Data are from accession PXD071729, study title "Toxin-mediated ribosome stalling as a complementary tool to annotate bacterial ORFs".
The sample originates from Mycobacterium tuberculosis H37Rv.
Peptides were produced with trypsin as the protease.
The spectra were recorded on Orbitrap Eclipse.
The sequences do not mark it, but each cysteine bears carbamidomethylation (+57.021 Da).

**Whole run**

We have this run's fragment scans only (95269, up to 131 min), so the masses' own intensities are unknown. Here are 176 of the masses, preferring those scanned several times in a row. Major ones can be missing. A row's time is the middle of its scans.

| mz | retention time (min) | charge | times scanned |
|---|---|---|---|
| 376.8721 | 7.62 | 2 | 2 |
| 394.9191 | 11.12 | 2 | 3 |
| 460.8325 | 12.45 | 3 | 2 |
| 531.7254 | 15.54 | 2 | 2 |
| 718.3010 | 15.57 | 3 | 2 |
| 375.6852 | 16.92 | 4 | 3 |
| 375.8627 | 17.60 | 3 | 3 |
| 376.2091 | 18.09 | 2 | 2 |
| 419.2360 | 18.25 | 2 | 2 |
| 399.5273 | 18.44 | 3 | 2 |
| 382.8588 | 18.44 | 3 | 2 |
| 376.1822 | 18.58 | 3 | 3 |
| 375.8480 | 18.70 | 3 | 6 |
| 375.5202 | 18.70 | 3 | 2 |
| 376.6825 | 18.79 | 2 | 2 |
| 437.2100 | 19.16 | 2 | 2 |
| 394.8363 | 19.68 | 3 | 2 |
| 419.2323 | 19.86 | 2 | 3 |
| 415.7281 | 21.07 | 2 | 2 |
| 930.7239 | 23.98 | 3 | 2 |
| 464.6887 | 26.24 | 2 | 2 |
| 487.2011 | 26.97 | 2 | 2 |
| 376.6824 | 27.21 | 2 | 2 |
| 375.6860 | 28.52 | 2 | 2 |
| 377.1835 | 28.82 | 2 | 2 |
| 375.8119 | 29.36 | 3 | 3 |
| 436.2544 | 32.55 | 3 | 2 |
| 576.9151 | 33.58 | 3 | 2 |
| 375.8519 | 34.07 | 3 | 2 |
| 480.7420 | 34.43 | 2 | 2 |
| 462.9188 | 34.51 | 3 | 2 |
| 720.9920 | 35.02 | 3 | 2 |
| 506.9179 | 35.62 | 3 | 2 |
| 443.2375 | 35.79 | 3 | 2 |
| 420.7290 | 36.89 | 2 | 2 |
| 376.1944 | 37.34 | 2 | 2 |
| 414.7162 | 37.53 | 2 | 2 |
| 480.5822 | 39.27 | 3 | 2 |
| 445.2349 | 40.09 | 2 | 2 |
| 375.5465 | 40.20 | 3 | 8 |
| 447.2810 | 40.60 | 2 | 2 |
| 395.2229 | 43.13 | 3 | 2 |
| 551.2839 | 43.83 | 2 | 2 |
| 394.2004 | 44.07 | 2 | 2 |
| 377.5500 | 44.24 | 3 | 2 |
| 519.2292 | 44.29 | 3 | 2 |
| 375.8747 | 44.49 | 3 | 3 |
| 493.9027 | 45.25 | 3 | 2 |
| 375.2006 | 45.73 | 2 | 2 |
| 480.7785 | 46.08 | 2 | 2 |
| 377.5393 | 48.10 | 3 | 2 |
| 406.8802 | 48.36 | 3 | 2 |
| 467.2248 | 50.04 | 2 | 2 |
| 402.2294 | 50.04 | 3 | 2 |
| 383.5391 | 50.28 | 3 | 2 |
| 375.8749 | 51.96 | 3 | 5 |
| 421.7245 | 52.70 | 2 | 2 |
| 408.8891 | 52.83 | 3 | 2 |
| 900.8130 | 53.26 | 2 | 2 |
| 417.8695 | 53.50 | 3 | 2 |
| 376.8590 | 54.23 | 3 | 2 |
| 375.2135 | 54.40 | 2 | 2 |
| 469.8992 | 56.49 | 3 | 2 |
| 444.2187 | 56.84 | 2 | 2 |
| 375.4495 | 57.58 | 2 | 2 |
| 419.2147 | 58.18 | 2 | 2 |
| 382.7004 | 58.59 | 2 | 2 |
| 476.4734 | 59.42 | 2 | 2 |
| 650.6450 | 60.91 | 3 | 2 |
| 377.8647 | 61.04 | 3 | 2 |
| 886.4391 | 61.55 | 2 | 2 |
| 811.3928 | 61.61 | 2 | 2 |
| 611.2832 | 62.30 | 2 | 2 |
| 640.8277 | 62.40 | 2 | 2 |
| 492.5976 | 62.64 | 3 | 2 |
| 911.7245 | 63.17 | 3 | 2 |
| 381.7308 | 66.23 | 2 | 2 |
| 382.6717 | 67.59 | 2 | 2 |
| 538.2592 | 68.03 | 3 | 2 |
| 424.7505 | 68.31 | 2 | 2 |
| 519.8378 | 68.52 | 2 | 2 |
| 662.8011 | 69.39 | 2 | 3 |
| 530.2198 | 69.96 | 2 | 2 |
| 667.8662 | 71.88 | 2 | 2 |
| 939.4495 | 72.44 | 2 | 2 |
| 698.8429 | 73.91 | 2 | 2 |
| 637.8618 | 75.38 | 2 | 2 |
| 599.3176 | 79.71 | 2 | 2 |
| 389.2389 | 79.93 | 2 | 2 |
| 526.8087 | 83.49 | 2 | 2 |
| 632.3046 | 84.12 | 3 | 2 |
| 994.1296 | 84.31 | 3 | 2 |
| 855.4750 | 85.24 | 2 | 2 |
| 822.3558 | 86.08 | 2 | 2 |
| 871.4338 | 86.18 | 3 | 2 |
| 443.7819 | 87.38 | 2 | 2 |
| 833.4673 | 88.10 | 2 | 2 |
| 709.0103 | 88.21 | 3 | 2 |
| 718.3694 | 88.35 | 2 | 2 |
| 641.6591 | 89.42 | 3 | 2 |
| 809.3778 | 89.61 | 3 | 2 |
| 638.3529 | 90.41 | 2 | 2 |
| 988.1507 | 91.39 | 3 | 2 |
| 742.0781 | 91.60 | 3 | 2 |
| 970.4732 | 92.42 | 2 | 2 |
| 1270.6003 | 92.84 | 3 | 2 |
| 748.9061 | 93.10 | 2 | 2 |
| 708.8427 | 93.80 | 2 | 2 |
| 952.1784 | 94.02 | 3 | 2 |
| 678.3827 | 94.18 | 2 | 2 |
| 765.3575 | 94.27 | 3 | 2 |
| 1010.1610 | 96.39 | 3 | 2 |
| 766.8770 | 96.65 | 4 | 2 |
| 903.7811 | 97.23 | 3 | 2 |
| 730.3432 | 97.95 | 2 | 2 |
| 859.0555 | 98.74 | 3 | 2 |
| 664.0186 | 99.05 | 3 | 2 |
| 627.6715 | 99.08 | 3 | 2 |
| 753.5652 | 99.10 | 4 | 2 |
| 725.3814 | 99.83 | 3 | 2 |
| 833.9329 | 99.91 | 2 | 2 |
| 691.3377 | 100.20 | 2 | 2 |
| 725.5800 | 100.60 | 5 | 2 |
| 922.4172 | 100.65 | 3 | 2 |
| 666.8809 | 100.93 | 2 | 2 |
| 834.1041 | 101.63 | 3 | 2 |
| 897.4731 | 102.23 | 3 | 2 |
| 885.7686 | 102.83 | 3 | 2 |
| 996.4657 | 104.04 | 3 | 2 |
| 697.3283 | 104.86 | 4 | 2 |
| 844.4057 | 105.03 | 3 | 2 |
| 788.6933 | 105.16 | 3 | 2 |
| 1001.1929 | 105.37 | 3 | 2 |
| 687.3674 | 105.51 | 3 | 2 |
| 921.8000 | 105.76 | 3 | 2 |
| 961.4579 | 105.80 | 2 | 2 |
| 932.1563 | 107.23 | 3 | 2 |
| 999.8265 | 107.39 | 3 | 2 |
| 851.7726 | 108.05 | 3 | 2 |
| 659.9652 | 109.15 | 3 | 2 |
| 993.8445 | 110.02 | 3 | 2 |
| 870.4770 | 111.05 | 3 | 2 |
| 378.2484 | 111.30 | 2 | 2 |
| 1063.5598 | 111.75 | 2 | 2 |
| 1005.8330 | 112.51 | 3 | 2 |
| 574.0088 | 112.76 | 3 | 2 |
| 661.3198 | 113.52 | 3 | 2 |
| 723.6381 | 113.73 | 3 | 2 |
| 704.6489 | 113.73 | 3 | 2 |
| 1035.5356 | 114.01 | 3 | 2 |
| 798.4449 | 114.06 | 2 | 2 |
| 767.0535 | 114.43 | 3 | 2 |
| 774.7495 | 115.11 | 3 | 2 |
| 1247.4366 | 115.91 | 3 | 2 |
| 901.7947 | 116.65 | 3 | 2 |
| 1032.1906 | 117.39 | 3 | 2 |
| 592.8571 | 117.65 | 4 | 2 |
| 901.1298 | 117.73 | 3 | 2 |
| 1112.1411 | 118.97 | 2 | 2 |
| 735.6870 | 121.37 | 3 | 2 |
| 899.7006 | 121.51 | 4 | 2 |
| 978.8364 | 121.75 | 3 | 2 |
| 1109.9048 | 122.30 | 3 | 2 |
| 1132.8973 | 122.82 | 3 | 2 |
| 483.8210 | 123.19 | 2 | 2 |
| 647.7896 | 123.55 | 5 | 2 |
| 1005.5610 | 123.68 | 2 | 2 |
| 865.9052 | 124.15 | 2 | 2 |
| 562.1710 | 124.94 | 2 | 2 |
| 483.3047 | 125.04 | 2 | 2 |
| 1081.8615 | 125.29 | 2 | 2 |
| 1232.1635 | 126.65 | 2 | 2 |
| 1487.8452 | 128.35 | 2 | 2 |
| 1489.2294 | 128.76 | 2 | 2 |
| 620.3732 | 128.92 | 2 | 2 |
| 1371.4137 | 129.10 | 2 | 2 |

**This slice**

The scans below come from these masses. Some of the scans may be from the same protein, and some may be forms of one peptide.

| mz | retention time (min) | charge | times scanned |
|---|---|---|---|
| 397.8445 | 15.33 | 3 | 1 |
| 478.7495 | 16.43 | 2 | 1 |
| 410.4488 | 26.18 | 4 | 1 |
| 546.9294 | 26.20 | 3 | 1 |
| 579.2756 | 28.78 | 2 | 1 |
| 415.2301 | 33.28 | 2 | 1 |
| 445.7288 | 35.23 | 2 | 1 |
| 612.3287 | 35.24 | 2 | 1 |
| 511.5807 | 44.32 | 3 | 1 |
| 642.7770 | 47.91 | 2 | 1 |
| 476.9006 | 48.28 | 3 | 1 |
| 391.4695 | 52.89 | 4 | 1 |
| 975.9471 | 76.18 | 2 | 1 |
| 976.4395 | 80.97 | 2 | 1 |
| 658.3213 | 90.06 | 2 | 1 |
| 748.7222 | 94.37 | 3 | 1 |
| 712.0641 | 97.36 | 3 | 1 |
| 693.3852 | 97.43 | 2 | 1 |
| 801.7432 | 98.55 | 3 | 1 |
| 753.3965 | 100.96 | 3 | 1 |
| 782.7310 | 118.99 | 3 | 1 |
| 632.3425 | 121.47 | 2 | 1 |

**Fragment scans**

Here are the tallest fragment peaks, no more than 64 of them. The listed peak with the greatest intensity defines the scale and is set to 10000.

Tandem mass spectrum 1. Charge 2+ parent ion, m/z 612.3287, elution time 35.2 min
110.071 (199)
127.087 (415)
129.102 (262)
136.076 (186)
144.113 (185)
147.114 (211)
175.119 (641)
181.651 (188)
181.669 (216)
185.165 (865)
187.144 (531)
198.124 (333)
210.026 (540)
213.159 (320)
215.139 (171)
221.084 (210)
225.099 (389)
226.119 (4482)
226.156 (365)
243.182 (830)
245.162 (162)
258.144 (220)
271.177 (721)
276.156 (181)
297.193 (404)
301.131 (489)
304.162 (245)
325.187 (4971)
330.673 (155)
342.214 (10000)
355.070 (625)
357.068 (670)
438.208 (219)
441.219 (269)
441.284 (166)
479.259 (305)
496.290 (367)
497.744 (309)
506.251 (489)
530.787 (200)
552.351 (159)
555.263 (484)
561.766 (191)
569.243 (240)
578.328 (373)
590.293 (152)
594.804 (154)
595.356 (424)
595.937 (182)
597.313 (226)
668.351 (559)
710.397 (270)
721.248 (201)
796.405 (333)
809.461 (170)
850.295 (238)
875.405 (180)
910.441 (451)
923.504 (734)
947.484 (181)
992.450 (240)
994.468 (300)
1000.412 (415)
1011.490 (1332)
Peak annotations:
175.119 y1 +R
304.162 y2 +E
441.219 y3 +H
555.263 y4 +N
668.351 y5 +L
796.405 y6 +Q
910.441 y7 +N
1011.490 y8 +T
506.251 y8^2
213.159 b2 +LV
994.468 y8-17
185.165 a2
110.071 immonium H
Best match: LVTNQLNHER (0.99)
From: Acyl-CoA dehydrogenase FadE26 (fadE26, I6YCA3)
Looks chimeric with: YHNVLVEGHR (2+), giving b2 301.131, y5 597.313, y6 710.397, y7 809.461, y8 923.504

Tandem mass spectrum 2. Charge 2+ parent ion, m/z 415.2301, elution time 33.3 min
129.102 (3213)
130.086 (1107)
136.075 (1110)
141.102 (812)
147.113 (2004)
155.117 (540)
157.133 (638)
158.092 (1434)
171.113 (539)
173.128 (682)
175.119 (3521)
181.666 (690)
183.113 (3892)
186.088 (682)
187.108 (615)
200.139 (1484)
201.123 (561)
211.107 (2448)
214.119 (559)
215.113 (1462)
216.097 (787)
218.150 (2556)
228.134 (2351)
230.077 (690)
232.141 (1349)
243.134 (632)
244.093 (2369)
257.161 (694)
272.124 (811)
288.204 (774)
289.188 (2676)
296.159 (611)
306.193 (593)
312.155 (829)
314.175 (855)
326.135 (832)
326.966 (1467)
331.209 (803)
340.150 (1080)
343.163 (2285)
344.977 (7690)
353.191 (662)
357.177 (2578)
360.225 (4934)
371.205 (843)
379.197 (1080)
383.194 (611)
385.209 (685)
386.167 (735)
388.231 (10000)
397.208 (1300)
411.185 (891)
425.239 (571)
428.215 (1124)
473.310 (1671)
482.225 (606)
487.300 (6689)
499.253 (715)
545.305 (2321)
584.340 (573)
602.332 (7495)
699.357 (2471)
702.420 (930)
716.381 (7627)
Peak annotations:
175.119 y1 +R
232.141 y2 +G
331.209 y3 +V
388.231 y4 +G
487.300 y5 +V
602.332 y6 +D
228.134 b2 +LN
343.163 b3 +D
499.253 b5 +VG
158.092 y1-17
215.113 y2-17
371.205 y4-17
211.107 b2-17
326.135 b3-17
482.225 b5-17
200.139 a2
214.119 GVG internal
230.077 ND internal
272.124 DVG internal
386.167 NDVG internal
Best match: LNDVGVGR (0.99)
From: Glucanase (celA1, Q79G13)
Looks chimeric with: INEIAAAK (2+), giving y1 147.113, y2 218.150, y3 289.188, b3 357.177, y4 360.225, y5 473.310

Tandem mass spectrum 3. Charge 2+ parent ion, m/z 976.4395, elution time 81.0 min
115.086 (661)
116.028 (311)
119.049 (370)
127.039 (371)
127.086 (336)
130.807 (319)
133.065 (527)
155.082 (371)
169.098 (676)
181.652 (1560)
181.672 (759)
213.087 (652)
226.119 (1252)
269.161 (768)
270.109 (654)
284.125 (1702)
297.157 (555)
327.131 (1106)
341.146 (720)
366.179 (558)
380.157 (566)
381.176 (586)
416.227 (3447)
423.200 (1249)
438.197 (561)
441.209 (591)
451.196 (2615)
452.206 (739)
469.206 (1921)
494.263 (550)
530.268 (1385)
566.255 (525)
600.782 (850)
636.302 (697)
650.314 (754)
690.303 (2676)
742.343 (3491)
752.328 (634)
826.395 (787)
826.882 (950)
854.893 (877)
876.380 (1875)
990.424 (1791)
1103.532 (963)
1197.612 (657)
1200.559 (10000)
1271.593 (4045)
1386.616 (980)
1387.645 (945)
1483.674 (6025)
Peak annotations:
416.227 y4
530.268 y5 +N
690.303 y6 +C
876.380 y7 +W
990.424 y8 +N
1200.559 y10 +PL
600.782 y10^2
1271.593 y11 +A
636.302 y11^2
1386.616 y12 +D
1483.674 y13 +P
742.343 y13^2
826.395 y15^2 +PA
854.893 y16^2 +G
469.206 b6
566.255 b7 +P
752.328 b9 +DA
380.157 b5-18
451.196 b6-18
441.209 a6
127.086 GP-28 internal
155.082 GP internal
169.098 PA internal
213.087 PD internal
226.119 AGP internal
284.125 APD internal
297.157 AGPA internal
381.176 PAPD internal
494.263 PDAPL internal
Best match: N(+0.98)GAGPAPDAPLNWCNPSGR (0.98)
From: Glucanase (celA1, Q79G13)

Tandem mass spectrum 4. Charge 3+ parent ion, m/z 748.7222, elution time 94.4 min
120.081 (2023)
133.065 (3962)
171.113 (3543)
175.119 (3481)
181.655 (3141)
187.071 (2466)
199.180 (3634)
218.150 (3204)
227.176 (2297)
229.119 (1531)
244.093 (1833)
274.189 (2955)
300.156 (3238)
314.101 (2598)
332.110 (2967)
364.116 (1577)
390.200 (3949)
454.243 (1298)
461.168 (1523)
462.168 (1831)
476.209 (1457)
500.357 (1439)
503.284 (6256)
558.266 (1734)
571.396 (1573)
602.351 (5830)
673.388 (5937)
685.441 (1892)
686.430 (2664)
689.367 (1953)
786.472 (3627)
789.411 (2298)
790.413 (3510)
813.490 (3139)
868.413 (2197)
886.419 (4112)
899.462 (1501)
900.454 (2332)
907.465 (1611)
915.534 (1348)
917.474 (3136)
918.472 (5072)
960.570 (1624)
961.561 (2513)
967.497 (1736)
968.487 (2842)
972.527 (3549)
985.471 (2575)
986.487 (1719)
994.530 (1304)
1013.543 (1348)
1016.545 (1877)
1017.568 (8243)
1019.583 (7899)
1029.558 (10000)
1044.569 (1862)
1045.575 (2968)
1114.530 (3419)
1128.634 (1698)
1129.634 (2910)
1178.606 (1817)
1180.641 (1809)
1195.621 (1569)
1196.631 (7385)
Peak annotations: none
Best match: unknown
Some peaks fit a peptide that may have been co-isolated: IIAQEDDTVEVGGELAVIGDAK (3+), giving y2 218.150, b2 227.176, y4 390.200, y5 503.284, y6 602.351, y7 673.388, y8 786.472, b8 886.419, y11 1029.558, b10 1114.530, y12 1128.634

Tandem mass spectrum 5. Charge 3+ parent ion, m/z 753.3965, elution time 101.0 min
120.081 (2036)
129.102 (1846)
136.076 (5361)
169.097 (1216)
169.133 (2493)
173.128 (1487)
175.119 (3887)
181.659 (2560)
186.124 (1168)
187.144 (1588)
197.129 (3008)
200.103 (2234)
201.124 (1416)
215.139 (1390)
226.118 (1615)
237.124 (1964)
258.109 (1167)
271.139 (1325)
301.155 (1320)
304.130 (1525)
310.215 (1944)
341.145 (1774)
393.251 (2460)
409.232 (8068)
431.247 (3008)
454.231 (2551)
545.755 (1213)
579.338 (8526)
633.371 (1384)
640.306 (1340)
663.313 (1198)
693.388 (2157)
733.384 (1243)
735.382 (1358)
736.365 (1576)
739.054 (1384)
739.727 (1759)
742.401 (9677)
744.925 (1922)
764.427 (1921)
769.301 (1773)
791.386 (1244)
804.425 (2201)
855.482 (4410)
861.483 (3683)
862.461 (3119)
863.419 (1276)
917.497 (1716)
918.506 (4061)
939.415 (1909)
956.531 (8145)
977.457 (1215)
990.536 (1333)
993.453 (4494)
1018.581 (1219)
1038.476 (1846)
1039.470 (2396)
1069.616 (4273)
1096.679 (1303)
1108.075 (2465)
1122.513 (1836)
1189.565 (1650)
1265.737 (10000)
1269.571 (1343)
Peak annotations:
175.119 y1 +R
409.232 y3 +PH
579.338 y5 +GI
742.401 y6 +Y
855.482 y7 +L
956.531 y8 +T
1069.616 y9 +L
1265.737 y11 +PV
633.371 y11^2
663.313 b7
993.453 b11
1189.565 b13 +PV
304.130 b3-18
237.124 a2
169.133 PV-28 internal
187.144 LT-28 internal
197.129 PV internal
200.103 AQ internal
215.139 LT internal
271.139 AAQ internal
310.215 PVL internal
136.076 immonium Y
Best match: YTGAAQAAGAMPVLTLYGIPHR (0.90)
From: Glucanase (celA1, Q79G13)

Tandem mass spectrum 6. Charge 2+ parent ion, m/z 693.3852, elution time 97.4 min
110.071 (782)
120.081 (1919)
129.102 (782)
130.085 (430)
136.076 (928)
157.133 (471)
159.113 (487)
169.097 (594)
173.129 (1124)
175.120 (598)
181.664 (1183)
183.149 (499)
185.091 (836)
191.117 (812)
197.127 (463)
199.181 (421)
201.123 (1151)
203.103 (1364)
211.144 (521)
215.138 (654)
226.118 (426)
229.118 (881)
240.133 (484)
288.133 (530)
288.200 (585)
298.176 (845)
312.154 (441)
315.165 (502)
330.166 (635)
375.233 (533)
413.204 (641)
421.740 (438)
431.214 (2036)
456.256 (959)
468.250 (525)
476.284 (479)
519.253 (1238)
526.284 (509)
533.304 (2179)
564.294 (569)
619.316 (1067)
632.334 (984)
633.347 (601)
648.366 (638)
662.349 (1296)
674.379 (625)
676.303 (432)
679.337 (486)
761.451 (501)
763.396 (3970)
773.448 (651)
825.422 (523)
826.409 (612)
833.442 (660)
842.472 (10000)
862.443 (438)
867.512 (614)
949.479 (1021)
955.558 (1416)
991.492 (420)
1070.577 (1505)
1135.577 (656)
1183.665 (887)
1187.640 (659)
Peak annotations:
175.120 y1 +R
519.253 y5
632.334 y6 +I
842.472 y8 +PL
421.740 y8^2
955.558 y9 +L
1070.577 y10 +D
1183.665 y11 +L
203.103 b2 +TT
431.214 b4 +LD
867.512 b8
185.091 b2-18
298.176 b3-18
413.204 b4-18
526.284 b5-18
312.154 TLD-18 internal
330.166 TLD internal
Best match: TTLDLPLITGEGR (0.99)
From: 2,4-diaminopentanoate dehydrogenase C-terminal domain-containing protein (Rv0926c, I6WZS8)
Looks chimeric with: AFSVQMPALGESVTEGTVTR (3+), giving y3 375.233, y4 476.284, y5 533.304, y6 662.349, y7 763.396

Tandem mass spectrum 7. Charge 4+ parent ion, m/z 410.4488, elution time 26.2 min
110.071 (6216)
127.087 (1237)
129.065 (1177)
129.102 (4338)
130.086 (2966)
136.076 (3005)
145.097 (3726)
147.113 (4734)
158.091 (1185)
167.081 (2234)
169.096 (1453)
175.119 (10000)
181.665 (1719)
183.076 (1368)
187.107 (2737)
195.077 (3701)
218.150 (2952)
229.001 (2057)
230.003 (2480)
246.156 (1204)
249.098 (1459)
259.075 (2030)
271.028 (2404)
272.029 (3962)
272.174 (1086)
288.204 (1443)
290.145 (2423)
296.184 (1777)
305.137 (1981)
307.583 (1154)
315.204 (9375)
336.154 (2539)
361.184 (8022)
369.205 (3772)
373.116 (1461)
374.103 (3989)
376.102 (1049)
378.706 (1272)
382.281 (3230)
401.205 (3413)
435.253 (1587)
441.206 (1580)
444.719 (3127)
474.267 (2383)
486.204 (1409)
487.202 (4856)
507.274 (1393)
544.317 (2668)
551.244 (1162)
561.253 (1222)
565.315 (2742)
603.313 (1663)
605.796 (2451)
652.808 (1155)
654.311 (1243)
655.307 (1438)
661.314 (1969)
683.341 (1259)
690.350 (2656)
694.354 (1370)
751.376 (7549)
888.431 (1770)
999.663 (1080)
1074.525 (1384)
Peak annotations:
175.119 y1 +R
288.204 y2 +L
565.315 y4 +YN
694.354 y5 +E
751.376 y6 +G
888.431 y7 +H
444.719 y7^2
605.796 y10^2 +HGQ
158.091 y1-17
661.314 y11-17^2
145.097 a2
110.071 immonium H
136.076 immonium Y
Best match: TAQQHGQHGEYNLR (0.99)
From: Cyclase (Rv0857, I6Y4Z9)

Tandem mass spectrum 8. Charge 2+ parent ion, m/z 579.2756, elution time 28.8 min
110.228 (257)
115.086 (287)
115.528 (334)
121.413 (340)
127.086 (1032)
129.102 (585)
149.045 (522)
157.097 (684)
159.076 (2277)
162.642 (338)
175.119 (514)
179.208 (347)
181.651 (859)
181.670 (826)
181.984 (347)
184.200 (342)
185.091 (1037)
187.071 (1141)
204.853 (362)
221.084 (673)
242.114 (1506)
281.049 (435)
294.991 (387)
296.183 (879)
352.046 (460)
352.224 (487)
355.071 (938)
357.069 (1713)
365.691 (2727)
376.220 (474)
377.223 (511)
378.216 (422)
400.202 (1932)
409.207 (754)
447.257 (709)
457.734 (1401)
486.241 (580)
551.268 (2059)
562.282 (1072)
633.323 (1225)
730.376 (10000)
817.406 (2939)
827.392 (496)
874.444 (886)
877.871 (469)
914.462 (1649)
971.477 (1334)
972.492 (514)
Peak annotations:
376.220 y4
447.257 y5 +A
562.282 y6 +D
633.323 y7 +A
730.376 y8 +P
365.691 y8^2
817.406 y9 +S
409.207 y9^2
914.462 y10 +P
457.734 y10^2
971.477 y11 +G
486.241 y11^2
187.071 b2 +DA
129.102 y1-18
400.202 y9-18^2
159.076 a2
157.097 PS-28 internal
185.091 PS internal
242.114 GPS internal
Best match: DAGPSPADASAAK (0.99)
From: Acyl-CoA dehydrogenase FadE26 (fadE26, I6YCA3)

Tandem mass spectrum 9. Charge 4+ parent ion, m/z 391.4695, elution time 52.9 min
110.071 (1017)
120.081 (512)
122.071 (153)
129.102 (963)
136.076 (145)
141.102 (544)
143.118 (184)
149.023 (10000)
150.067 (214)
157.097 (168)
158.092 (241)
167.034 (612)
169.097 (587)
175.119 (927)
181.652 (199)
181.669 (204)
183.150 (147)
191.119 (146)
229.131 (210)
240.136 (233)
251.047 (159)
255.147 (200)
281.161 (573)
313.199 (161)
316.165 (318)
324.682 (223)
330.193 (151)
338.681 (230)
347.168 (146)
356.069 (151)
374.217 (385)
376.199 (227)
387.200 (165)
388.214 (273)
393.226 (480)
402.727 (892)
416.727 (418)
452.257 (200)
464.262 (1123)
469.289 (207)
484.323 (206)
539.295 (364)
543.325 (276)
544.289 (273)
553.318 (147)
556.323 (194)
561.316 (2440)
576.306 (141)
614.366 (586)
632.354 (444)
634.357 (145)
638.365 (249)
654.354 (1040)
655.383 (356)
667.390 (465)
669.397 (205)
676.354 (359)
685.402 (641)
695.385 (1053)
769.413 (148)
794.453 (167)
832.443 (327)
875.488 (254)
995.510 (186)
Peak annotations:
175.119 y1 +R
393.226 y3 +FA
464.262 y4 +A
561.316 y5 +P
281.161 y5^2
632.354 y6 +A
769.413 y7 +H
995.510 y9 +PE
576.306 y10^2 +R
654.354 y12^2 +GV
157.097 b2 +VG
794.453 b8
158.092 y1-17
229.131 y2-17
376.199 y3-17
544.289 y5-17
129.102 a2
240.136 APA internal
313.199 GVR internal
316.165 PAF internal
110.071 immonium H
120.081 immonium F
Best match: VGVGVRPEHAPAFAR (0.99)
From: Probable oxidoreductase (Rv1751, O65936)

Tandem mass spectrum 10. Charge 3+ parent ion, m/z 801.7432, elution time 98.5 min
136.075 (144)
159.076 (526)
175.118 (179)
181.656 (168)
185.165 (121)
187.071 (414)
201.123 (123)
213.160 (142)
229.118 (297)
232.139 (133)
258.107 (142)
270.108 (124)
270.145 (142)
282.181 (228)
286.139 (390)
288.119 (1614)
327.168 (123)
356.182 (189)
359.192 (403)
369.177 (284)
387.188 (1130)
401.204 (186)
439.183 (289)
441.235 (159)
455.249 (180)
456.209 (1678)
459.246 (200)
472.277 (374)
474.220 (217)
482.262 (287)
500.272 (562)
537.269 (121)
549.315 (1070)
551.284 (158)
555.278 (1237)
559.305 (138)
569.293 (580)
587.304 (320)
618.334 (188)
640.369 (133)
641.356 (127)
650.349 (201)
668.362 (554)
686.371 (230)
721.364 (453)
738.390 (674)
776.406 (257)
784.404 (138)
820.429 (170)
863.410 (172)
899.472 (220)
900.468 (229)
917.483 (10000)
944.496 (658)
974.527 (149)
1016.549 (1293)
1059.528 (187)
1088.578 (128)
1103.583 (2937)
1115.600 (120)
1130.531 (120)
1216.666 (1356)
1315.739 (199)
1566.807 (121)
Peak annotations:
175.118 y1 +R
618.334 y6
776.406 y8 +SA
944.496 y10 +PA
1059.528 y11 +D
187.071 b2 +DA
258.107 b3 +A
820.429 b9-18
917.483 b10-18
459.246 b10-18^2
721.364 b14-18^2
159.076 a2
282.181 PLA internal
327.168 PASA internal
136.075 immonium Y
Best match: DAANPLAGKPFYVDPASAAMVAAR (0.90)
From: Glucanase (celA1, Q79G13)

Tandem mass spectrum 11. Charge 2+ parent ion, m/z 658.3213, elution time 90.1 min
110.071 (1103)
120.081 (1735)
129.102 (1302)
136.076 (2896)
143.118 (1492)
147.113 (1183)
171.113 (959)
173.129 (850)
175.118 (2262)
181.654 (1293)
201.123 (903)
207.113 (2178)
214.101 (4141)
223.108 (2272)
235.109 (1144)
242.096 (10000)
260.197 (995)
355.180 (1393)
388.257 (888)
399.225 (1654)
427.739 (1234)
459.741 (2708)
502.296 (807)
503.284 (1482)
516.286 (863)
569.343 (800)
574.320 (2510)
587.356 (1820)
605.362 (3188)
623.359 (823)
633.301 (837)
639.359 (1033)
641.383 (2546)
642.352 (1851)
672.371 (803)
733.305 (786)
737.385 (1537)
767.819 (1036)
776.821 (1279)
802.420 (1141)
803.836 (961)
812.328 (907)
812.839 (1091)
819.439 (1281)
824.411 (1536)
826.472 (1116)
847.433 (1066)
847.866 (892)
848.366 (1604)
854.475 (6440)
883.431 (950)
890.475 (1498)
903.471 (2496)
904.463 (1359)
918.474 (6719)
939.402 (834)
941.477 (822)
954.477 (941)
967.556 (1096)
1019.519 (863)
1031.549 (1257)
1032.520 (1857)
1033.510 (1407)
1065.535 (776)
Peak annotations:
175.118 y1 +R
633.301 y5
847.433 y7 +TL
918.474 y8 +A
459.741 y8^2
1065.535 y9 +F
223.108 a2
120.081 immonium F
136.076 immonium Y
Best match: SYFATLMTPER (0.99)
From: Acyl-CoA dehydrogenase FadE26 (fadE26, I6YCA3)
Looks chimeric with: GLLETYHDVLR (2+), giving b2 171.113, y4 502.296, y5 639.359, y6 802.420, y7 903.471

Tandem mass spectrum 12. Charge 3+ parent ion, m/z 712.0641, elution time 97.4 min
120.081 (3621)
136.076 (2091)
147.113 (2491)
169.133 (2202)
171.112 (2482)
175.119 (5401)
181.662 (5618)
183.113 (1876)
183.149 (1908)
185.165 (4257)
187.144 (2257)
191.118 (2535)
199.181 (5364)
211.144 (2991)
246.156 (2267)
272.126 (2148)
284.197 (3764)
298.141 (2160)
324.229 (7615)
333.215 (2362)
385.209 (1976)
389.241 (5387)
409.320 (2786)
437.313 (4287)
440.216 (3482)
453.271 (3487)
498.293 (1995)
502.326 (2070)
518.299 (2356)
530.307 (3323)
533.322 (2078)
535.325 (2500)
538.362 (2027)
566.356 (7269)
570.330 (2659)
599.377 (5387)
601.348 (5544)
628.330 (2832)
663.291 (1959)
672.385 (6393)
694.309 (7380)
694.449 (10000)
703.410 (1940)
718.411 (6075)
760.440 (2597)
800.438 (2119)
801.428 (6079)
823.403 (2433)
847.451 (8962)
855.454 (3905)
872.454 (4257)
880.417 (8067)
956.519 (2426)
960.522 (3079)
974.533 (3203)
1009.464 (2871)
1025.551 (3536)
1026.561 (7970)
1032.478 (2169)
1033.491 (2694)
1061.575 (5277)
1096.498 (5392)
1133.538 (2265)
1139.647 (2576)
Peak annotations:
147.113 y1 +K
333.215 y3 +SV
533.322 y5 +SI
718.411 y7 +GQ
847.451 y8 +E
960.522 y9 +I
1061.575 y10 +T
800.438 y16^2
535.325 b5
703.410 b7 +PA
760.440 b8 +G
974.533 b10 +VD
518.299 b5-17
956.519 b10-18
Best match: QPIPVPAGVDVTIEGQSISVK (0.99)
From: Large ribosomal subunit protein uL6 (rplF, P9WH81)
Looks chimeric with: LIDGVWTDVTCAEAANQIR (3+), giving y1 175.119, b5 498.293, y4 530.307, y7 801.428, y8 872.454, y10 1133.538

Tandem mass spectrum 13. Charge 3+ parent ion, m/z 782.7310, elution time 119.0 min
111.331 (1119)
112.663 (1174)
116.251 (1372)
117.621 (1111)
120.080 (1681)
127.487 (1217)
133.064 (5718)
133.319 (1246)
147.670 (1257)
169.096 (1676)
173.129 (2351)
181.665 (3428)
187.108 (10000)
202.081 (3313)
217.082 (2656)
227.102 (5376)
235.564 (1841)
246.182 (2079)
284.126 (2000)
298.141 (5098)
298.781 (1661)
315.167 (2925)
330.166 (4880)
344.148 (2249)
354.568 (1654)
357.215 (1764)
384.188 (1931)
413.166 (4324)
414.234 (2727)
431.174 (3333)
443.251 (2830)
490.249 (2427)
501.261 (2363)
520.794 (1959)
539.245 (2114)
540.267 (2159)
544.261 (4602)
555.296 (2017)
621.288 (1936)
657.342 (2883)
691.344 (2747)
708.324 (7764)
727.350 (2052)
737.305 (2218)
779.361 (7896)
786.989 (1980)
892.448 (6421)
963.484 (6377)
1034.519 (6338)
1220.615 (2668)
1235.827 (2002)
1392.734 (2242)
Peak annotations:
246.182 y2 +VK
490.249 y4 +DE
621.288 y5 +M
708.324 y6 +S
779.361 y7 +A
892.448 y8 +L
963.484 y9 +A
1034.519 y10 +A
1220.615 y12 +SV
431.174 b4
544.261 b5 +L
657.342 b6 +L
357.215 y3-18
284.126 b3-18
413.166 b4-18
187.108 a2
217.082 SE internal
227.102 PE internal
298.141 PEA internal
330.166 SEL internal
344.148 DEV internal
443.251 SELL internal
Best match: DVSELLPEATASVAALASMDEVK (0.99)
From: Probable oxidoreductase (Rv1751, O65936)

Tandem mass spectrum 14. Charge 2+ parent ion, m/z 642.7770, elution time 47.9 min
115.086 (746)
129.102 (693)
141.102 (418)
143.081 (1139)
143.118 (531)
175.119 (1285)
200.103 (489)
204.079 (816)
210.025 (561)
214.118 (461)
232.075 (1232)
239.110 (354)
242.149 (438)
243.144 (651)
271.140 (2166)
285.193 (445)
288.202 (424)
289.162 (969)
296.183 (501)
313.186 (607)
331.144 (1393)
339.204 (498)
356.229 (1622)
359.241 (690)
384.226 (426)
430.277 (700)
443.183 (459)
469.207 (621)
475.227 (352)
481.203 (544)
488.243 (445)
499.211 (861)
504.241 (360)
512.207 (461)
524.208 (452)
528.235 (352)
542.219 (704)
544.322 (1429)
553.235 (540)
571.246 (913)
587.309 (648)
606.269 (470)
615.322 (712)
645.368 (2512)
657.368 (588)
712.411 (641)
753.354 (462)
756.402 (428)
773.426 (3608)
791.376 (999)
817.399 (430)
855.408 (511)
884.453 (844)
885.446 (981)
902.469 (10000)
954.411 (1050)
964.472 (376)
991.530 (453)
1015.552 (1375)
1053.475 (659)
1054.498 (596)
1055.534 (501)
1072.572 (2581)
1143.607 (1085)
Peak annotations:
175.119 y1 +R
289.162 y2 +N
475.227 y4 +AD
606.269 y5 +M
954.411 y8 +YNA
1053.475 y9 +V
232.075 b2 +CA
331.144 b3 +V
204.079 a2
Best match: CAVYNAMADNR (0.90)
From: 2,4-diaminopentanoate dehydrogenase C-terminal domain-containing protein (Rv0926c, I6WZS8)
Looks chimeric with: AAAGIEQTNAALR (2+), giving b2 143.081, b3 214.118, b4 271.140, y2 288.202, y3 359.241, b5 384.226, y4 430.277, y5 544.322, y6 645.368, y7 773.426, y8 902.469, y9 1015.552, y10 1072.572, y11 1143.607

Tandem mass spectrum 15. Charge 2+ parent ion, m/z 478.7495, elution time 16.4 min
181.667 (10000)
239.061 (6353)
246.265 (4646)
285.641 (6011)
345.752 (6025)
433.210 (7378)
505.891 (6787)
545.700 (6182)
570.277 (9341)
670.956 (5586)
Peak annotations:
433.210 y4
570.277 y5 +H
285.641 y5^2
Best match: TATLHSNGR (0.90)
From: Probable oxidoreductase (Rv1751, O65936)

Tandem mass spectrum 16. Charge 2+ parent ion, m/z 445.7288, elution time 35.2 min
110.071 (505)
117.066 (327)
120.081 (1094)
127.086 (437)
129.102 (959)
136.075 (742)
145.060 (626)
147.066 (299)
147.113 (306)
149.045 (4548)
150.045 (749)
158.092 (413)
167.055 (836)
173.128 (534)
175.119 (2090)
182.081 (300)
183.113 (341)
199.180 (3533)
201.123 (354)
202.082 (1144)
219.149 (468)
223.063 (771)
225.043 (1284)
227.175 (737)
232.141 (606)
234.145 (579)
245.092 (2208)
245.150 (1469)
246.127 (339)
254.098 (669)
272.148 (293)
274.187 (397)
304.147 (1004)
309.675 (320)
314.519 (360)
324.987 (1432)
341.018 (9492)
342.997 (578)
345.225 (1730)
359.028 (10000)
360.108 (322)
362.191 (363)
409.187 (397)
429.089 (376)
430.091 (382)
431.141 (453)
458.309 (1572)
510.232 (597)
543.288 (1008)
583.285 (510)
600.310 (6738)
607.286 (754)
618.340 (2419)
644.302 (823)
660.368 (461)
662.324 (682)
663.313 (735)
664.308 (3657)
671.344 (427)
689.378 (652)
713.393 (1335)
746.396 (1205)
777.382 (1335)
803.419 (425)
Peak annotations:
175.119 y1 +R
274.187 y2 +V
345.225 y3 +A
458.309 y4 +I
618.340 y5 +C
309.675 y5^2
689.378 y6 +A
746.396 y7 +G
803.419 y8 +G
145.060 b2 +SG
202.082 b3 +G
158.092 y1-17
117.066 a2
Best match: SGGACIAVR (0.99)
From: L-cysteine desulfhydrase Cds1 (cds1, O69652)
Looks chimeric with: ILGPTSM(+15.99)R (2+), giving b2 227.175, y3 409.187, y4 510.232, y5 607.286, y6 664.308

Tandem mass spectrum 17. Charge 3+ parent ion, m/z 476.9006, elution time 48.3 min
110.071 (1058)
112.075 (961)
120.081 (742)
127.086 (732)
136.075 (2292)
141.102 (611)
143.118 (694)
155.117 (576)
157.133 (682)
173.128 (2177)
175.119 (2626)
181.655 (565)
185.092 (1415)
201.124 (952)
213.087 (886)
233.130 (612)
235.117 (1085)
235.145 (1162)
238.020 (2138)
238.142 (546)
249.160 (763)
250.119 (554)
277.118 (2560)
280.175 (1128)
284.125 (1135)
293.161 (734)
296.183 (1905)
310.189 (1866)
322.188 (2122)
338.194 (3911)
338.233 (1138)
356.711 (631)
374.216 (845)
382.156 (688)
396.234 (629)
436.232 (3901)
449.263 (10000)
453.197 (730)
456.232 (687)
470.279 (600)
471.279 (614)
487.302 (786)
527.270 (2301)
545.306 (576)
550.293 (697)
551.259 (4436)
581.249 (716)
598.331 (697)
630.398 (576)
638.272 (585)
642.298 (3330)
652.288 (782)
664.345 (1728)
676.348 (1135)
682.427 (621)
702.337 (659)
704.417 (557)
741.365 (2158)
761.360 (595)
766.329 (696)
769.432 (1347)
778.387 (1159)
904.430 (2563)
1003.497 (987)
Peak annotations:
175.119 y1 +R
456.232 y4 +GHS
527.270 y5 +A
642.298 y6 +D
741.365 y7 +V
904.430 y8 +Y
1003.497 y9 +V
213.087 b2 +DP
284.125 b3 +A
185.092 a2
110.071 immonium H
136.075 immonium Y
Best match: DPAAAVYVDAGHSR (0.99)
From: Glucanase (celA1, Q79G13)
Looks chimeric with: GAPHM(+15.99)AANLDFNR (3+), giving y3 436.232, y4 551.259, b6 581.249, b7 652.288, y5 664.345, b8 766.329, y6 778.387

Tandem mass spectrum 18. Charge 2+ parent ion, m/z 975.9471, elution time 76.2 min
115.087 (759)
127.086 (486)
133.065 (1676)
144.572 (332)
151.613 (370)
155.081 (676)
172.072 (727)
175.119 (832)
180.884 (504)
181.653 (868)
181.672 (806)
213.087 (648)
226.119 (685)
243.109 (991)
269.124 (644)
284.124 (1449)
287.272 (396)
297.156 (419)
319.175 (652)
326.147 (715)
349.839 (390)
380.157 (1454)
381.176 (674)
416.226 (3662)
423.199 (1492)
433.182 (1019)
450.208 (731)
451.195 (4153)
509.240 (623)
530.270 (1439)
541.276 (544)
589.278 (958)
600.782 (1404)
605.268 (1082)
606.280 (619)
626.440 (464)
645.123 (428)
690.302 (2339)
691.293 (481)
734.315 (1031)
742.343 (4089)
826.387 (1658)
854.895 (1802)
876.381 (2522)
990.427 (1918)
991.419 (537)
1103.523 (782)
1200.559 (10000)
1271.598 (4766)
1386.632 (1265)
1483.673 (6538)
Compared with scan 3, this peptide measures about 0.98 Da lighter. Recurring here: that scan's y10, y10^2, y11, y12, y13, y13^2, y15^2 and y16^2.
Peak annotations:
175.119 y1 +R
319.175 y3 +SG
416.226 y4 +P
530.270 y5 +N
690.302 y6 +C
876.381 y7 +W
990.427 y8 +N
1200.559 y10 +PL
600.782 y10^2
1271.598 y11 +A
1386.632 y12 +D
1483.673 y13 +P
742.343 y13^2
826.387 y15^2 +PA
854.895 y16^2 +G
172.072 b2 +NG
243.109 b3 +A
380.157 b5-17
450.208 b6-18
451.195 b6-17
734.315 b9-17
127.086 GP-28 internal
155.081 GP internal
213.087 PD internal
226.119 AGP internal
284.124 APD internal
297.156 AGPA internal
381.176 PAPD internal
Best match: NGAGPAPDAPLNWCNPSGR (0.99)
From: Glucanase (celA1, Q79G13)

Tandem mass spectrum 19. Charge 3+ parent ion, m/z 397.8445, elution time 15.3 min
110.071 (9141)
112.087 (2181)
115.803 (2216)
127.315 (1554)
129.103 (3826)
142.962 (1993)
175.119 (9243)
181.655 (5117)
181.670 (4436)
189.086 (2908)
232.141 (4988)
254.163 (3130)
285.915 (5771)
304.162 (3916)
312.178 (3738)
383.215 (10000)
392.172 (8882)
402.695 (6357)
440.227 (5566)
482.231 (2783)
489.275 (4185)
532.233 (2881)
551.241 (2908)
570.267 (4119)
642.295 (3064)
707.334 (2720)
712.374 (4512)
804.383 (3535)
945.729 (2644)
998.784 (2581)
Peak annotations:
175.119 y1 +R
232.141 y2 +G
392.172 y3 +C
254.163 b2 +RP
440.227 b4 +GE
532.233 y5-18
112.087 immonium R-17
Best match: RPGESDGTCGR (0.99)
From: Glucanase (celA1, Q79G13)

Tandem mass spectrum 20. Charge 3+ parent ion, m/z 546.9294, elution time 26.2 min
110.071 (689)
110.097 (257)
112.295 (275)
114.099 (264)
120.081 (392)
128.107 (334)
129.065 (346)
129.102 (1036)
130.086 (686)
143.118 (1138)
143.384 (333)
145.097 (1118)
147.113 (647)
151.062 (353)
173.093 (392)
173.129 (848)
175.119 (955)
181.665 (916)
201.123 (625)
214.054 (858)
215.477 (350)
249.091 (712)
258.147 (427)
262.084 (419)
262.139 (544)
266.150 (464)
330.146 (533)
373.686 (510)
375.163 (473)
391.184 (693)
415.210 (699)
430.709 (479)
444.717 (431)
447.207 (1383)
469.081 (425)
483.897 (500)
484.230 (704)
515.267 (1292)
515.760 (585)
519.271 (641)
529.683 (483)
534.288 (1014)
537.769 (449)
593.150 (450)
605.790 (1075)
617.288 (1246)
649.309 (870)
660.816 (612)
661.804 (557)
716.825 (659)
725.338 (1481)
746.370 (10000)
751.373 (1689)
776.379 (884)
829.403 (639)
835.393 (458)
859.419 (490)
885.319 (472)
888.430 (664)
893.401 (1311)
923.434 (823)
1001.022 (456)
Same neutral mass as scan 7, at another charge and at about the same time. Recurring here: that scan's y1, y6, y7, y7^2 and y10^2.
Peak annotations:
175.119 y1 +R
751.373 y6
888.430 y7 +H
444.717 y7^2
605.790 y10^2 +HGQ
173.093 b2 +TA
660.816 y11-18^2
725.338 y12-17^2
145.097 a2
110.071 immonium H
Best match: TAQQHGQHGEYNLR (0.90)
From: Cyclase (Rv0857, I6Y4Z9)

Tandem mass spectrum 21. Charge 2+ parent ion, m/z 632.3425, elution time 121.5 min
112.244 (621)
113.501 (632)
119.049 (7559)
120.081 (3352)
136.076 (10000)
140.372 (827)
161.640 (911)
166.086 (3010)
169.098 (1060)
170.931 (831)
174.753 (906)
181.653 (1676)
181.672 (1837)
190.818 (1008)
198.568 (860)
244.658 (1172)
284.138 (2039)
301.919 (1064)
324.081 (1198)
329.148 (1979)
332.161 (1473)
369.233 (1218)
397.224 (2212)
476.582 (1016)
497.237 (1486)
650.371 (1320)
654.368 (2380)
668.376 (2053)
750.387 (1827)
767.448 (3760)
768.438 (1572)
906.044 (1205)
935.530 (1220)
Peak annotations:
166.086 y1 +F
329.148 y2 +Y
497.237 y4 +PA
397.224 b3 +LPW
668.376 b6 +LSA
767.448 b7 +V
935.530 b9 +PA
650.371 b6-18
369.233 a3
169.098 PA internal
284.138 PW internal
332.161 PAY internal
120.081 immonium F
136.076 immonium Y
Best match: LPWLSAVPAYF (0.99)
From: Probable oxidoreductase (Rv1751, O65936)

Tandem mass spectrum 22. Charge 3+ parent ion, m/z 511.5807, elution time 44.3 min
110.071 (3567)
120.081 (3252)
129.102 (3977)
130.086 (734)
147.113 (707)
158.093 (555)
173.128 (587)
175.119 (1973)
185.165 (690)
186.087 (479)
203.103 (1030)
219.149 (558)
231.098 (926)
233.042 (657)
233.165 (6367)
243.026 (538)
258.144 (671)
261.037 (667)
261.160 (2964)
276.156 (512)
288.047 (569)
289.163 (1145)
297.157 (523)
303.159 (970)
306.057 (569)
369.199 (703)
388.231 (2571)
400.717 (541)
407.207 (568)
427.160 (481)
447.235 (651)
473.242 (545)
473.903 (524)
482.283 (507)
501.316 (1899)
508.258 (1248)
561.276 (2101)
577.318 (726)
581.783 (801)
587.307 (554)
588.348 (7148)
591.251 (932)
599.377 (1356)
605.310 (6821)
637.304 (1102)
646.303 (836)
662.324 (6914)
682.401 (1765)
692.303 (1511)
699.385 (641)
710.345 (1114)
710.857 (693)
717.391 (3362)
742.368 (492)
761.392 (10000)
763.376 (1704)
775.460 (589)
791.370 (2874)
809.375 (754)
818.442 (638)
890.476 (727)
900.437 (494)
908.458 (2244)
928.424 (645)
Peak annotations:
175.119 y1 +R
407.207 y3 +TM
508.258 y4 +T
605.310 y5 +P
303.159 y5^2
742.368 y6 +H
473.242 y12^3
591.251 b5
692.303 b6 +T
791.370 b7 +V
928.424 b8 +H
158.093 y1-17
587.307 y5-18
763.376 a7
900.437 a8
110.071 immonium H
120.081 immonium F
Best match: DFRGDTVHPTTMR (0.99)
From: Probable oxidoreductase (Rv1751, O65936)
Looks chimeric with: LFVTNNASR (2+), giving b2 261.160, y4 447.235, y5 561.276, y6 662.324, y7 761.392, y8 908.458

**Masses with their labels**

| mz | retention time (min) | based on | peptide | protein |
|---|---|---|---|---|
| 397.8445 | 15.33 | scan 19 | RPGESDGTCGR | celA1 |
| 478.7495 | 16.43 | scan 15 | TATLHSNGR | Probable oxidoreductase (O65936) |
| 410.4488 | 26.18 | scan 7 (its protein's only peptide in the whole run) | TAQQHGQHGEYNLR | Cyclase (I6Y4Z9) (rests on one peptide) |
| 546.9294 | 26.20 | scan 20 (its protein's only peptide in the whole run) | TAQQHGQHGEYNLR | Cyclase (I6Y4Z9) (rests on one peptide) |
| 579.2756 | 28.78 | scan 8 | DAGPSPADASAAK | fadE26 |
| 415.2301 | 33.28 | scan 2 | LNDVGVGR | celA1 |
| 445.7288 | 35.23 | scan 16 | SGGACIAVR | cds1 |
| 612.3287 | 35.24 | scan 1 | LVTNQLNHER | fadE26 |
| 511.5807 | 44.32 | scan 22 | DFRGDTVHPTTMR | Probable oxidoreductase (O65936) |
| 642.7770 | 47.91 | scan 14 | CAVYNAMADNR | 2,4-diaminopentanoate dehydrogenase C-terminal domain-containing protein (I6WZS8) |
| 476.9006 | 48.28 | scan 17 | DPAAAVYVDAGHSR | celA1 |
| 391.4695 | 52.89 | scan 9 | VGVGVRPEHAPAFAR | Probable oxidoreductase (O65936) |
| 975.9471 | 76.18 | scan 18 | NGAGPAPDAPLNWCNPSGR | celA1 |
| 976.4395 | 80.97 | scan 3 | N(+0.98)GAGPAPDAPLNWCNPSGR | celA1 |
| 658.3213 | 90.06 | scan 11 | SYFATLMTPER | fadE26 |
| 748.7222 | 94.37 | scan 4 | unknown | - |
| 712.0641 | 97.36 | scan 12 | QPIPVPAGVDVTIEGQSISVK | rplF |
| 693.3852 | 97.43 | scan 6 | TTLDLPLITGEGR | 2,4-diaminopentanoate dehydrogenase C-terminal domain-containing protein (I6WZS8) |
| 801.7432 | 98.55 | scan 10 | DAANPLAGKPFYVDPASAAMVAAR | celA1 |
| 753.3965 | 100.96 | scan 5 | YTGAAQAAGAMPVLTLYGIPHR | celA1 |
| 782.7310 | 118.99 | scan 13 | DVSELLPEATASVAALASMDEVK | Probable oxidoreductase (O65936) |
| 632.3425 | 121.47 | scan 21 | LPWLSAVPAYF | Probable oxidoreductase (O65936) |

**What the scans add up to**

- Scans 1, 8 and 11: 3 peptides of Acyl-CoA dehydrogenase FadE26 (fadE26, I6YCA3). These scans cover residues 18-28, 239-248 and 315-327 of its 400 residues.
- Scans 2, 3, 5, 10, 17, 18 and 19: 6 peptides of Glucanase (celA1, Q79G13). These scans cover residues 86-109, 146-167, 236-249, 260-267, 307-325 and 348-358 of its 380 residues.
- Scans 6 and 14: 2 peptides of 2,4-diaminopentanoate dehydrogenase C-terminal domain-containing protein (Rv0926c, I6WZS8). These scans cover residues 72-82 and 342-354 of its 358 residues.
- Scans 9, 13, 15, 21 and 22: 5 peptides of Probable oxidoreductase (Rv1751, O65936). These scans cover residues 90-102, 123-131, 293-315 and 426-451 of its 460 residues.